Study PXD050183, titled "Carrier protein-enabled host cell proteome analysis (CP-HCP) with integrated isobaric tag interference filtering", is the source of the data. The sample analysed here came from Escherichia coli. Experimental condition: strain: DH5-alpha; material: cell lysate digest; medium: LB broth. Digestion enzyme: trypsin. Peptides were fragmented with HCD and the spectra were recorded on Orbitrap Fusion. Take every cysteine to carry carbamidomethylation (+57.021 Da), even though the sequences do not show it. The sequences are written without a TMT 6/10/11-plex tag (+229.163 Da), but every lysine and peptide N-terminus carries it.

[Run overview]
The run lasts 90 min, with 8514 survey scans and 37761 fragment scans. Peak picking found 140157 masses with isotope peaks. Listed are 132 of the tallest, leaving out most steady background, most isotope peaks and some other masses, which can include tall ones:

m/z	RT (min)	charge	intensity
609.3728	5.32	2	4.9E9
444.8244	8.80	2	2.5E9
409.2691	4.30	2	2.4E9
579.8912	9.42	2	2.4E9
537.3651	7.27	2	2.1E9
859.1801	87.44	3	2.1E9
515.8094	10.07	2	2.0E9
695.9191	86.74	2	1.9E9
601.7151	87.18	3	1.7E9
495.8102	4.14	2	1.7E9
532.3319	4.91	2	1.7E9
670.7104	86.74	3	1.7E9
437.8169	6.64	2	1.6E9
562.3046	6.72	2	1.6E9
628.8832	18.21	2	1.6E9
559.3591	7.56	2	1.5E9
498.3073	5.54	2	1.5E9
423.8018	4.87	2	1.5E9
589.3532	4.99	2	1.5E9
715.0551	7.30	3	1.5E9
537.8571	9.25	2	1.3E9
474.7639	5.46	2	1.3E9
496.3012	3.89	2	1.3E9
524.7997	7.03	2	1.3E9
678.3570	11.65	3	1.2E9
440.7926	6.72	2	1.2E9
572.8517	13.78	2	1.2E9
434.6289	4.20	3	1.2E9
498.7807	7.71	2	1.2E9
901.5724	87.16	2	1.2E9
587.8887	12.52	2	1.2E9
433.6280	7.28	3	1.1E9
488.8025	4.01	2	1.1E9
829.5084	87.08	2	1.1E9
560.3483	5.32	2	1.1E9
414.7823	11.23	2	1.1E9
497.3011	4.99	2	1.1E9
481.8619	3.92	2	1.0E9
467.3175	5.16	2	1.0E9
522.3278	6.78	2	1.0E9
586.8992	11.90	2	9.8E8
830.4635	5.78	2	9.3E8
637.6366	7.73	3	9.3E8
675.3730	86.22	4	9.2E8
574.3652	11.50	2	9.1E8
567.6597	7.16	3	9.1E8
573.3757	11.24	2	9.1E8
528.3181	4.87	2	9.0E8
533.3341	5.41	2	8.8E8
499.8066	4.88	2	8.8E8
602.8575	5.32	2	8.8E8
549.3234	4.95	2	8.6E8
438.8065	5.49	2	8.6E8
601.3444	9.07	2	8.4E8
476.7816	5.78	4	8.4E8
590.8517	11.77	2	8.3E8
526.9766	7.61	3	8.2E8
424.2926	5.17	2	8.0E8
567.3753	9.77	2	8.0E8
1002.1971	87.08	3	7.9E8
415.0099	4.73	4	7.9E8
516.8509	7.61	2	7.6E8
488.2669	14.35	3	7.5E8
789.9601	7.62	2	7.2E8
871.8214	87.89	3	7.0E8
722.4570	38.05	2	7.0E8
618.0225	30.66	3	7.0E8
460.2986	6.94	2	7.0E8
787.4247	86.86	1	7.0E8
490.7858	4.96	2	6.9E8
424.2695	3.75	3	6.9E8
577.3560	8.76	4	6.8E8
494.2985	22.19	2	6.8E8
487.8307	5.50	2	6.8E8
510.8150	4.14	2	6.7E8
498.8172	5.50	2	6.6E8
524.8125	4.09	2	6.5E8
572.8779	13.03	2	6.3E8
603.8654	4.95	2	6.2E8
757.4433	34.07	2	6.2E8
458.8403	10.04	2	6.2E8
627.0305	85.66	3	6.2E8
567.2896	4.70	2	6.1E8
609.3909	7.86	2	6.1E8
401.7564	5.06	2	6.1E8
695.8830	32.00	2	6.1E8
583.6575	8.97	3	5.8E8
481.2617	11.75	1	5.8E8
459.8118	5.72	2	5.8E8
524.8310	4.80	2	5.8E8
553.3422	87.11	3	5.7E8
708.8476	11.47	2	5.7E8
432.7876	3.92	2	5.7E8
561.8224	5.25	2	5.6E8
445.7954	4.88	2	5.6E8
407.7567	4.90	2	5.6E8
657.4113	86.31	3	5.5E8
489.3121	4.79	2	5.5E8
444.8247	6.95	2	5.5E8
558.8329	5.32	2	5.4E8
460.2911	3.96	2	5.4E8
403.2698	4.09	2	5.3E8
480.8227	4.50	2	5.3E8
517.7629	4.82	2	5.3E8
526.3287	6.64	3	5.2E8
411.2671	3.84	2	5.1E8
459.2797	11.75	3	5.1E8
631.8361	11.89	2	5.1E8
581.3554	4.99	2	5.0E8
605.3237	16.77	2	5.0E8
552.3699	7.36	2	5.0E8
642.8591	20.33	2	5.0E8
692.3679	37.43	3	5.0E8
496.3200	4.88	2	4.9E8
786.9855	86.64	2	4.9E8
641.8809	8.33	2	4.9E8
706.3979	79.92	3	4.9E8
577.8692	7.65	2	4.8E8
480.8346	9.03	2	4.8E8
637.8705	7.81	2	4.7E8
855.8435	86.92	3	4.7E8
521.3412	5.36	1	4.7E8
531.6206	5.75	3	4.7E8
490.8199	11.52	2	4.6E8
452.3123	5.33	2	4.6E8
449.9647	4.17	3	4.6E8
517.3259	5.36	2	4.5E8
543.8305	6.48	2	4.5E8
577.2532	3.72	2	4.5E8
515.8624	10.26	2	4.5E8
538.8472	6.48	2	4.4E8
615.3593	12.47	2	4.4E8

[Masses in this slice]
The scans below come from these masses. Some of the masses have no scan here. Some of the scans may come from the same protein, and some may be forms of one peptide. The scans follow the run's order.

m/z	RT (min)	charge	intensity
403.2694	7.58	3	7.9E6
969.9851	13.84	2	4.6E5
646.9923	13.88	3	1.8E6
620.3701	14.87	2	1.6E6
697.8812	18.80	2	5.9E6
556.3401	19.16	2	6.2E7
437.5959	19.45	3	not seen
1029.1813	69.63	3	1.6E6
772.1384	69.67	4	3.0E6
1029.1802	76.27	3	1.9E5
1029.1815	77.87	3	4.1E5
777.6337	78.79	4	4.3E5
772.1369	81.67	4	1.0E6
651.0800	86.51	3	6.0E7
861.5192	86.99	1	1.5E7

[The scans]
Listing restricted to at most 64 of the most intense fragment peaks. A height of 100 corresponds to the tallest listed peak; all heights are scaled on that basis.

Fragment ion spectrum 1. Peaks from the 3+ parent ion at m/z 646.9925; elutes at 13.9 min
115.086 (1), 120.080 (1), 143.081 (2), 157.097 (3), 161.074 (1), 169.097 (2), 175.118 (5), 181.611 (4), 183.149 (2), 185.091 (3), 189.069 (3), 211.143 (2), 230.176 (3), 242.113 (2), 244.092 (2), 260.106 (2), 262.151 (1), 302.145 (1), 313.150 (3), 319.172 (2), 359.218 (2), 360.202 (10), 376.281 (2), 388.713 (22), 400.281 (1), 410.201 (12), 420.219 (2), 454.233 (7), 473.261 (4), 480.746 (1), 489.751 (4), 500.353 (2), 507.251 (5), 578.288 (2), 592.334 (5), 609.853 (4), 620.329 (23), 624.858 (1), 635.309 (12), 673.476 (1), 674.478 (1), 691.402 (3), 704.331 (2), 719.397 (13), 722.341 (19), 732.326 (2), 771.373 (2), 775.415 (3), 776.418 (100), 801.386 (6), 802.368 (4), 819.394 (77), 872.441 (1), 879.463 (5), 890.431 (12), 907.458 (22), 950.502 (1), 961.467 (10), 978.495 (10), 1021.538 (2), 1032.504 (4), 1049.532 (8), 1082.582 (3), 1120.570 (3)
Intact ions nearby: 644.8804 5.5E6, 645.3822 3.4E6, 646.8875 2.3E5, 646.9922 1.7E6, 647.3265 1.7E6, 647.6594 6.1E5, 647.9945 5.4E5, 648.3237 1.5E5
Peptide: EGGFVGMAAAPSGASTGSR
Confidence: very strong, 99%
Source protein: Enolase (eno, P0A6Q1)
Identified fragments:
175.118	y1
262.151	y2
319.172	y3
420.219	y4
507.251	y5
578.288	y6
635.309	y7
722.341	y8
819.394	y9
410.201	y9++
890.431	y10
961.467	y11
1032.504	y12
620.329	b4
719.397	b5
776.418	b6
907.458	b7
978.495	b8
1049.532	b9
1120.570	b10
302.145	y3-NH3
704.331	y8-H2O
801.386	y9-H2O
802.368	y9-NH3
879.463	a7
1021.538	a9
115.086	int AA-CO
143.081	int AA
157.097	int VG
161.074	int GM-CO
169.097	int AP
185.091	int PS
189.069	int GM
242.113	int PSG
260.106	int GMA
313.150	int APSG
120.080	immonium F

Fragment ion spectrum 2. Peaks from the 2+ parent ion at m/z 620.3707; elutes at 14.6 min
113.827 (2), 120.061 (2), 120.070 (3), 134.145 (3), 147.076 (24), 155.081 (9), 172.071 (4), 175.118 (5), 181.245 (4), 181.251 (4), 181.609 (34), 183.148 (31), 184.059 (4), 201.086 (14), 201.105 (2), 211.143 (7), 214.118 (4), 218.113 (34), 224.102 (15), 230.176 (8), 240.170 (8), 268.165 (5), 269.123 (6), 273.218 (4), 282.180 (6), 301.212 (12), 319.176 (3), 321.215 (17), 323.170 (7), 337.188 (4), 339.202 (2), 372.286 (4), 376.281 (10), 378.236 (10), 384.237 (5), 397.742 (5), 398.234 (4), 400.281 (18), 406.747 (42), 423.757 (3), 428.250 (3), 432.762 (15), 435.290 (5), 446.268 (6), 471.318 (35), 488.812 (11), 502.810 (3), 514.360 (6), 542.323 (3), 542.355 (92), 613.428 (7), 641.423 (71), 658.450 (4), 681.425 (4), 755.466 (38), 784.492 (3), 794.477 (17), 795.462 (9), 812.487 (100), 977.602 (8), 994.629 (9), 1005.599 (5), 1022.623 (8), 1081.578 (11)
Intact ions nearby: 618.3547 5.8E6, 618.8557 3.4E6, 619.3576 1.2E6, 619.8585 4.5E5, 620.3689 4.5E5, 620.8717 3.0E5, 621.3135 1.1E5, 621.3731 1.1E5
Peptide: AVAAVNGPIAQ
Confidence: very strong, 99%
Source protein: Enolase (eno, P0A6Q1)
Identified fragments:
147.076	y1
218.113	y2
428.250	y4
301.212	b1
400.281	b2
471.318	b3
542.355	b4
641.423	b5
755.466	b6
812.487	b7
1022.623	b9
201.086	y2-NH3
794.477	b7-H2O
795.462	b7-NH3
1005.599	b9-NH3
273.218	a1
372.286	a2
514.360	a4
613.428	a5
784.492	a7
994.629	a9
155.081	int GP
172.071	int NG
183.148	int PI-CO
211.143	int PI
214.118	int VN
268.165	int GPI
269.123	int NGP
282.180	int PIA
339.202	int GPIA

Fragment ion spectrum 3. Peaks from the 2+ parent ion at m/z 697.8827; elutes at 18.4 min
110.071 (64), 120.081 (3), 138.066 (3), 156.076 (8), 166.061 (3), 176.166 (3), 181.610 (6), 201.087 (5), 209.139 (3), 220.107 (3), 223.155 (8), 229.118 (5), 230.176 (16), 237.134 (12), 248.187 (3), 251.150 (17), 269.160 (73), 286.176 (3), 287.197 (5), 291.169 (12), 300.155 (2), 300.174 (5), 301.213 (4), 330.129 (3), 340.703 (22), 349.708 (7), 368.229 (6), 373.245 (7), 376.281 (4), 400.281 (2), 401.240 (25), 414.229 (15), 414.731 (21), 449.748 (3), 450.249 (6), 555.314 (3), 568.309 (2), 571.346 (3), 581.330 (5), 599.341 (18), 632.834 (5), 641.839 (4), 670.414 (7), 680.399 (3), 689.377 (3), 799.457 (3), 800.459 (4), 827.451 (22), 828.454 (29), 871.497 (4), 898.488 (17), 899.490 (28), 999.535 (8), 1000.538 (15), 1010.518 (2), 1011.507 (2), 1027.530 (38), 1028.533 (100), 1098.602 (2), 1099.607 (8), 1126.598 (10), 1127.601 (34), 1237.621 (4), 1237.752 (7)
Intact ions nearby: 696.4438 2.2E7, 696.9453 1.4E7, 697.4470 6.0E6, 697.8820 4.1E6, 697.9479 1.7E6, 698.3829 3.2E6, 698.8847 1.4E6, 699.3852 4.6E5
Peptide: GNPTVEAEVHL
Confidence: very strong, 99%
Source protein: Enolase (eno, P0A6Q1)
Identified fragments:
269.160	y2
368.229	y3
568.309	y5
401.240	b2
599.341	b4
827.451	b6
898.488	b7
1027.530	b8
1126.598	b9
251.150	y2-H2O
581.330	b4-H2O
680.399	b5-H2O
1010.518	b8-NH3
373.245	a2
571.346	a4
799.457	a6
999.535	a8
1098.602	a9
689.377	parent-NH3++
300.155	int VEA
330.129	int EAE
110.071	immonium H

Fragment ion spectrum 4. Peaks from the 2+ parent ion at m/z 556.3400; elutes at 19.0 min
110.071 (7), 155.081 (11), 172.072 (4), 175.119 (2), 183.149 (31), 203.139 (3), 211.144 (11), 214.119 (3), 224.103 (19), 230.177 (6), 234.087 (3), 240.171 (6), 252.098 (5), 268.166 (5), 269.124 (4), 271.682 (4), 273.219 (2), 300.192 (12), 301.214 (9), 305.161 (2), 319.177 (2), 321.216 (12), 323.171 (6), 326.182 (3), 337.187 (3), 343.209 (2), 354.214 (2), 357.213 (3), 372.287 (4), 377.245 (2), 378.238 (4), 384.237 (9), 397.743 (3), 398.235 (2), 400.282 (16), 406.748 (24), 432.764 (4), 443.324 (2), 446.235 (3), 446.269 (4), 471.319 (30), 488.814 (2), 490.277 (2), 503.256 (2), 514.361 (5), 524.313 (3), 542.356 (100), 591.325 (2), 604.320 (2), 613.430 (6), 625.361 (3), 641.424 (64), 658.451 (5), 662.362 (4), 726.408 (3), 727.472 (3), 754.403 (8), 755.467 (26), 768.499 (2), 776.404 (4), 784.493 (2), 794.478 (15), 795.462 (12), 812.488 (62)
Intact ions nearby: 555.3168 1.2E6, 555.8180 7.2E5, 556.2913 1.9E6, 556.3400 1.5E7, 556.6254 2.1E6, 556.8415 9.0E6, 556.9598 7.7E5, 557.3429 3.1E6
Against scan 2, the neutral mass is about 128.06 Da lighter. Shared peaks include that scan's b1, b2, b3, b4, b5, b6 and b7. Moved by the same mass: scan 2's y4 to 300.192 (y3 here).
Peptide: AVAAVNGPIA
Confidence: very strong, 99%
Source protein: Enolase (eno, P0A6Q1)
Identified fragments:
203.139	y2
300.192	y3
357.213	y4
301.214	b1
400.282	b2
471.319	b3
542.356	b4
641.424	b5
755.467	b6
812.488	b7
794.478	b7-H2O
795.462	b7-NH3
273.219	a1
372.287	a2
443.324	a3
514.361	a4
613.430	a5
727.472	a6
784.493	a7
155.081	int GP
172.072	int NG
183.149	int PI-CO
211.144	int PI
214.119	int VN
268.166	int GPI
269.124	int NGP

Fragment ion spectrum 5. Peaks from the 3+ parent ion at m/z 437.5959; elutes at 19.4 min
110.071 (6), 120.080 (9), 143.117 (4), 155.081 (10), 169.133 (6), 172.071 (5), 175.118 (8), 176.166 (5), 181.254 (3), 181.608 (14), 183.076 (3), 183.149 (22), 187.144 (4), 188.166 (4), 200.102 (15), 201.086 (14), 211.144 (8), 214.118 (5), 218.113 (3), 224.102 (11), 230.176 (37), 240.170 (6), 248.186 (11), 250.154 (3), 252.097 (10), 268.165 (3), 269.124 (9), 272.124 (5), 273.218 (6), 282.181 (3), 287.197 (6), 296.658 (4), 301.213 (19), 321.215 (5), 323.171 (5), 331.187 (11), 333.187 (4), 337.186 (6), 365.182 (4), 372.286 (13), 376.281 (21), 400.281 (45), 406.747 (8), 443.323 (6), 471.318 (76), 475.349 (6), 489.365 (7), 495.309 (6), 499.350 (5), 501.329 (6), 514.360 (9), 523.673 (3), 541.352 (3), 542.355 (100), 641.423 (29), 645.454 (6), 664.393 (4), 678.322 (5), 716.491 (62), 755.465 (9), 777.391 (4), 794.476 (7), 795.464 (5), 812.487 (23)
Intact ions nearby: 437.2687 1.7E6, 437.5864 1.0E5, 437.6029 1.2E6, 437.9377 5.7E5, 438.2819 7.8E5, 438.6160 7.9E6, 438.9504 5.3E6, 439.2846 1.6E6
Against scan 2, the neutral mass is about 71.04 Da heavier. The peaks in common include scan 2's b1, b2, b3, b4, b5, b6 and b7. Shifted by that mass: scan 2's y1 to 218.113 (y2 here).
Peptide: AVAAVNGPIAQA
Confidence: very strong, 99%
Source protein: Enolase (eno, P0A6Q1)
Identified fragments:
218.113	y2
301.213	b1
400.281	b2
471.318	b3
542.355	b4
641.423	b5
755.465	b6
812.487	b7
201.086	y2-NH3
272.124	y3-NH3
794.476	b7-H2O
795.464	b7-NH3
273.218	a1
372.286	a2
443.323	a3
514.360	a4
155.081	int GP
172.071	int NG
183.149	int PI-CO
211.144	int PI
214.118	int VN
268.165	int GPI

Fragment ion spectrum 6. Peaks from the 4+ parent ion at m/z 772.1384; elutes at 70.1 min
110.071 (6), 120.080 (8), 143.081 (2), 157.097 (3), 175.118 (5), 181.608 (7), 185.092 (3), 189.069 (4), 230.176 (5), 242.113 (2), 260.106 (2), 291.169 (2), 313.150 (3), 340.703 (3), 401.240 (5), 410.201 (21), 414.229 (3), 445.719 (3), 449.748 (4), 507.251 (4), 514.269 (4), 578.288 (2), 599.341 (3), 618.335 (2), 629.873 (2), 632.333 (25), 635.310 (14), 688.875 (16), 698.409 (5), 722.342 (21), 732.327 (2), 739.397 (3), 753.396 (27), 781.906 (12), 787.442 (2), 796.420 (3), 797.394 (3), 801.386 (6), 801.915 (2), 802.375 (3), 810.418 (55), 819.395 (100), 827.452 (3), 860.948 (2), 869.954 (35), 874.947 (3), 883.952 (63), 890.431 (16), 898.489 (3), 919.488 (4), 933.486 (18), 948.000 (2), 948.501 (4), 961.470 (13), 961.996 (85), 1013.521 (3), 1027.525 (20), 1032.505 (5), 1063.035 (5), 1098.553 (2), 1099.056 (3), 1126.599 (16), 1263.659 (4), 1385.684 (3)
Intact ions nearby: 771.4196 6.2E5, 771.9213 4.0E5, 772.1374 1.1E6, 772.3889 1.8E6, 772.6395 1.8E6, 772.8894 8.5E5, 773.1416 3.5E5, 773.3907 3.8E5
Relative to scan 1, this peptide measures about 1146.57 Da heavier. Recurring here: scan 1's y6, y7, y8, y9, y9++, y10, y11 and y12.
Peptide: GNPTVEAEVHLEGGFVGMAAAPSGASTGSR
Confidence: very strong, 99%
Source protein: Enolase (eno, P0A6Q1)
Identified fragments:
175.118	y1
507.251	y5
578.288	y6
635.310	y7
722.342	y8
819.395	y9
410.201	y9++
890.431	y10
445.719	y10++
961.470	y11
1032.505	y12
401.240	b2
599.341	b4
698.409	b5
827.452	b6
898.489	b7
1027.525	b8
1126.599	b9
1263.659	b10
632.333	b10++
688.875	b11++
753.396	b12++
781.906	b13++
810.418	b14++
883.952	b15++
933.486	b16++
961.996	b17++
1063.035	b19++
1098.553	b20++
801.386	y9-H2O
802.375	y9-NH3
801.915	b14-NH3++
874.947	b15-H2O++
143.081	int AA
157.097	int VG
185.092	int PS
189.069	int GM
242.113	int PSG
260.106	int GMA
313.150	int NPT
110.071	immonium H
120.080	immonium F
1099.056	b20++ iso1

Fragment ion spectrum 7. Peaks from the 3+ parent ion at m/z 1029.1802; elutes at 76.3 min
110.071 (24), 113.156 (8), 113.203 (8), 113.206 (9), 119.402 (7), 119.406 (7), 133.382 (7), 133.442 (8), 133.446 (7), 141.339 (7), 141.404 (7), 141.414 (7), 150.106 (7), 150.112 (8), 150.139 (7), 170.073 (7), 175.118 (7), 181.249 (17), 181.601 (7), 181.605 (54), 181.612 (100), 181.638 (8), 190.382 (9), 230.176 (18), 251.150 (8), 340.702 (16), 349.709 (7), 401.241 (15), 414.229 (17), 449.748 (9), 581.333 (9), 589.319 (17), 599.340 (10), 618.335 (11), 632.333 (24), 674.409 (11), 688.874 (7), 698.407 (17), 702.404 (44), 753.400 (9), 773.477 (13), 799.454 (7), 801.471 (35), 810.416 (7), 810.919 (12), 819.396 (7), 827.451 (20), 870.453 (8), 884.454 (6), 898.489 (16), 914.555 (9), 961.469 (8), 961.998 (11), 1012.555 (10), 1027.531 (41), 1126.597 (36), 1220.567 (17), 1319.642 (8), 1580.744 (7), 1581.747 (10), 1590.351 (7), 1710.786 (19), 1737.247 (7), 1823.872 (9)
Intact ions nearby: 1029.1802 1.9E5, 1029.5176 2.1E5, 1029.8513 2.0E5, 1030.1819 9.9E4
Same neutral mass as scan 6, in a different charge state, but 6 min later. Shared peaks include scan 6's b10++, b11++, b12++, b14++, b17++, y1, y9 and y11.
Peptide: GNPTVEAEVHLEGGFVGMAAAPSGASTGSR
Confidence: very strong, 99%
Source protein: Enolase (eno, P0A6Q1)
Identified fragments:
175.118	y1
819.396	y9
961.469	y11
1220.567	y14
1319.642	y15
1580.744	y18
401.241	b2
599.340	b4
698.407	b5
827.451	b6
898.489	b7
1027.531	b8
1126.597	b9
632.333	b10++
688.874	b11++
753.400	b12++
810.416	b14++
961.998	b17++
581.333	b4-H2O
799.454	a6
110.071	immonium H
810.919	b14++ iso1
1581.747	y18 iso1

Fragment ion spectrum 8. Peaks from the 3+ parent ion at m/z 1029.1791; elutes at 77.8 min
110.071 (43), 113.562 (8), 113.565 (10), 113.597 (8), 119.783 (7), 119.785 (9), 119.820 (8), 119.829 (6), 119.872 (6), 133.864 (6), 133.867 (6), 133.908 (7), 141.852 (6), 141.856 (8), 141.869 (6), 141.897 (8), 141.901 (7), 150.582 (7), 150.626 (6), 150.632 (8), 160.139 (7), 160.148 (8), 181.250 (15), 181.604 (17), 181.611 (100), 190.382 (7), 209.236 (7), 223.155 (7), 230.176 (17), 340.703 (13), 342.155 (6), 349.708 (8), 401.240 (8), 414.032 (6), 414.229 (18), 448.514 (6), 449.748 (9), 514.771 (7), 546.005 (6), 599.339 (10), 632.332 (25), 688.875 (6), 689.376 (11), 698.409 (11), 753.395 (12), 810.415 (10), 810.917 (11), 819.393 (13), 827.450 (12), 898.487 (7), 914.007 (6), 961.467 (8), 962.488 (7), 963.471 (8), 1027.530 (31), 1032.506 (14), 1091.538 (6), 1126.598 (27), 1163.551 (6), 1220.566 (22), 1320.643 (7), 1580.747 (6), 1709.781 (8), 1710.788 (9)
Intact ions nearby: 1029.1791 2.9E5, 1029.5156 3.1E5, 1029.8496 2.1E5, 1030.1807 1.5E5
The same precursor as scan 7, but 2 min later. The peaks in common include that scan's b10++, b11++, b12++, b14++, y9, y11, y14 and y18.
Peptide: GNPTVEAEVHLEGGFVGMAAAPSGASTGSR
Confidence: very strong, 99%
Source protein: Enolase (eno, P0A6Q1)
Identified fragments:
819.393	y9
961.467	y11
1032.506	y12
1163.551	y13
1220.566	y14
1580.747	y18
1709.781	y19
401.240	b2
599.339	b4
698.409	b5
827.450	b6
898.487	b7
1027.530	b8
1126.598	b9
632.332	b10++
688.875	b11++
753.395	b12++
810.415	b14++
110.071	immonium H
810.917	b14++ iso1
1710.788	y19 iso1

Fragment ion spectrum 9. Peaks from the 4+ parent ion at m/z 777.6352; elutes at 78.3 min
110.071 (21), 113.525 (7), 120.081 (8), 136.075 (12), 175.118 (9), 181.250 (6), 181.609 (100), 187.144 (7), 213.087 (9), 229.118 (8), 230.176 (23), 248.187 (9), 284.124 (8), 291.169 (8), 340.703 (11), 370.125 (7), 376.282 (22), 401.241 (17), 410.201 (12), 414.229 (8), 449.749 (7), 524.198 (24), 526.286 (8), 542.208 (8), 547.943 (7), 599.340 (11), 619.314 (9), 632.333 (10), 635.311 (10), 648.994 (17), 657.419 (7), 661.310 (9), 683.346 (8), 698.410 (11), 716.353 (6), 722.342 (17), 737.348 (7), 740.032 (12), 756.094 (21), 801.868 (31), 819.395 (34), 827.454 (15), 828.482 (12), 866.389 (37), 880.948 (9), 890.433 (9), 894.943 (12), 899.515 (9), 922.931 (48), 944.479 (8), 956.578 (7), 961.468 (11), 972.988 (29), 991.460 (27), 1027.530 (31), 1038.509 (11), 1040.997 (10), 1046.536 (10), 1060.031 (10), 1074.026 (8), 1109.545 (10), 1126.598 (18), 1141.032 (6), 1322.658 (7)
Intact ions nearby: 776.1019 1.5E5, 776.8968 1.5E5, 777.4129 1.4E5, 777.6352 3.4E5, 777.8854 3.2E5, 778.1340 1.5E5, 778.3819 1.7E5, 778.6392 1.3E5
Against scan 6, the neutral mass is about 21.99 Da heavier. Recurring here: scan 6's b10++, y1, y7, y8, y9, y9++, y10 and y11. Moved by the same mass, divided by the ion's charge: that scan's b15++ to 894.943, b16++ to 944.479, b17++ to 972.988, b19++ to 1074.026, b20++ to 1109.545.
Peptide: GNPTVEAEVHLEGGFVGMAAAPSGASTGSR with a sodium ion in place of a proton (+21.982 Da) (unlocalised)
Confidence: strong, 90%
Source protein: Enolase (eno, P0A6Q1)
Identified fragments:
175.118	y1
635.311	y7
722.342	y8
819.395	y9
410.201	y9++
890.433	y10
961.468	y11
866.389	y19++
922.931	y20++
991.460	y21++
661.310	y21+++
1040.997	y22++
737.348	y23+++
1141.032	y24++
401.241	b2
599.340	b4
698.410	b5
827.454	b6
1027.530	b8
1126.598	b9
632.333	b10++
894.943	b15++
944.479	b16++
972.988	b17++
1038.509	b18++
1074.026	b19++
1109.545	b20++
229.118	int VE
110.071	immonium H
120.081	immonium F

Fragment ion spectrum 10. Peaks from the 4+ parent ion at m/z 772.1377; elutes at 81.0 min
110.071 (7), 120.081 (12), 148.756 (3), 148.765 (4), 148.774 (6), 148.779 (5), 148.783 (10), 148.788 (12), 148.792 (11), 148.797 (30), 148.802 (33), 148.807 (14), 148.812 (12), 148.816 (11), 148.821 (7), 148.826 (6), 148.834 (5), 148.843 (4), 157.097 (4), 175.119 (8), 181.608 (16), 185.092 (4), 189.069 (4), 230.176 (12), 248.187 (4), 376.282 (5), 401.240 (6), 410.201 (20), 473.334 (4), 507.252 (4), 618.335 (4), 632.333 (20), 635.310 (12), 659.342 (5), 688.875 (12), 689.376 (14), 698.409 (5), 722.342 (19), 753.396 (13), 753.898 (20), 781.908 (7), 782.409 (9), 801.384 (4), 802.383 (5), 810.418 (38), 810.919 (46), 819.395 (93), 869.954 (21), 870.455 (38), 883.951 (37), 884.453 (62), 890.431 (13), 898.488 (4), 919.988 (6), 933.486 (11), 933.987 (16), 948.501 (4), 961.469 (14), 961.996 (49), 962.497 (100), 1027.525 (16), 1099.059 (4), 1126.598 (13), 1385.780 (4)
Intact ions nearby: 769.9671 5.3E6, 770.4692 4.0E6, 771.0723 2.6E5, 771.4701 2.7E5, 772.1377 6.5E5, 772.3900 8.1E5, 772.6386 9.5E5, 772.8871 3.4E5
The same precursor as scan 6, but 11 min later. The peaks in common include that scan's y1, y5, y7, y8, y9, y9++, y10 and y11.
Peptide: GNPTVEAEVHLEGGFVGMAAAPSGASTGSR
Confidence: very strong, 99%
Source protein: Enolase (eno, P0A6Q1)
Identified fragments:
175.119	y1
507.252	y5
635.310	y7
722.342	y8
819.395	y9
410.201	y9++
890.431	y10
961.469	y11
401.240	b2
698.409	b5
898.488	b7
1027.525	b8
1126.598	b9
632.333	b10++
688.875	b11++
753.396	b12++
781.908	b13++
810.418	b14++
883.951	b15++
933.486	b16++
961.996	b17++
801.384	y9-H2O
802.383	y9-NH3
157.097	int VG
185.092	int PS
189.069	int GM
110.071	immonium H
120.081	immonium F
689.376	b11++ iso1
753.898	b12++ iso1
782.409	b13++ iso1
810.919	b14++ iso1
884.453	b15++ iso1
933.987	b16++ iso1
962.497	b17++ iso1

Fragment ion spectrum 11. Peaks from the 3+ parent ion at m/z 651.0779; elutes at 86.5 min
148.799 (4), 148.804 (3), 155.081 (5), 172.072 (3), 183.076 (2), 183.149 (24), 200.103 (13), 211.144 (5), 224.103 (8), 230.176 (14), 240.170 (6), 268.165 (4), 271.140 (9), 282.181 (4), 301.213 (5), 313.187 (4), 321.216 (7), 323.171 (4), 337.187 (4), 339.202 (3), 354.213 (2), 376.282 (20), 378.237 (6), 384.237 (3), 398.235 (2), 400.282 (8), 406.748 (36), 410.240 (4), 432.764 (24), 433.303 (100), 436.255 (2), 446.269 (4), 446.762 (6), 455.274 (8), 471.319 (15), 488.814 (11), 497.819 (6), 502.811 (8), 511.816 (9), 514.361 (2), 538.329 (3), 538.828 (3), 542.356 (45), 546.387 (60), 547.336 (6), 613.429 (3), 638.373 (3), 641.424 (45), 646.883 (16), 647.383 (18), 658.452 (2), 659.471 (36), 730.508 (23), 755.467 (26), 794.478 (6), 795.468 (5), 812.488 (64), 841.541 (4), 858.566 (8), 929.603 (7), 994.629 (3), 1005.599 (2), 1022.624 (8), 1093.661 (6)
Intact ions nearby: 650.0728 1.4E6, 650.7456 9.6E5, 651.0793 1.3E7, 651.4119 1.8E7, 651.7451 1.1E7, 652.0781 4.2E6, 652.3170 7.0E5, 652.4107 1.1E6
Relative to scan 5, this peptide measures about 640.45 Da heavier. Recurring here: that scan's b1, b2, b3, b4, b5, b6 and b7. Moved by the same mass: that scan's y2 to 858.566 (y6 here).
Peptide: AVAAVNGPIAQALIGK
Confidence: very strong, 99%
Source protein: Enolase (eno, P0A6Q1)
Identified fragments:
376.282	y1
433.303	y2
546.387	y3
659.471	y4
730.508	y5
858.566	y6
929.603	y7
301.213	b1
400.282	b2
471.319	b3
542.356	b4
641.424	b5
755.467	b6
812.488	b7
1022.624	b9
1093.661	b10
841.541	y6-NH3
647.383	y11-NH3++
794.478	b7-H2O
795.468	b7-NH3
1005.599	b9-NH3
514.361	a4
613.429	a5
994.629	a9
155.081	int GP
172.072	int NG
183.149	int PI-CO
200.103	int AQ
211.144	int PI
268.165	int GPI
271.140	int VNG
282.181	int PIA
313.187	int IAQ

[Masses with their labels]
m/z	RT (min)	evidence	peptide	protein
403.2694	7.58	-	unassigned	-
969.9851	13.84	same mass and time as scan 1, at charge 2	EGGFVGMAAAPSGASTGSR	eno
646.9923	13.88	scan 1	EGGFVGMAAAPSGASTGSR	eno
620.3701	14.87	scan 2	AVAAVNGPIAQ	eno
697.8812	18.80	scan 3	GNPTVEAEVHL	eno
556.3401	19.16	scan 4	AVAAVNGPIA	eno
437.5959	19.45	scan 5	AVAAVNGPIAQA	eno
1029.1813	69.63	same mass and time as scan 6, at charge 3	GNPTVEAEVHLEGGFVGMAAAPSGASTGSR	eno
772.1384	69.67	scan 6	GNPTVEAEVHLEGGFVGMAAAPSGASTGSR	eno
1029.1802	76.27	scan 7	GNPTVEAEVHLEGGFVGMAAAPSGASTGSR	eno
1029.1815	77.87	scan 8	GNPTVEAEVHLEGGFVGMAAAPSGASTGSR	eno
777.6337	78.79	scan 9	GNPTVEAEVHLEGGFVGMAAAPSGASTGSR plus a sodium ion in place of a proton (+21.982 Da), site not determined	eno
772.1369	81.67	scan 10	GNPTVEAEVHLEGGFVGMAAAPSGASTGSR	eno
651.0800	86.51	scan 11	AVAAVNGPIAQALIGK	eno
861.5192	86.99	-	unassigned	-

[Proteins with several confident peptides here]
- Scans 1, 2, 3, 4, 5, 6, 7, 8, 9, 10 and 11: 7 peptides of Enolase (eno, P0A6Q1). These scans cover residues 17-46 and 67-82 of its 432 residues.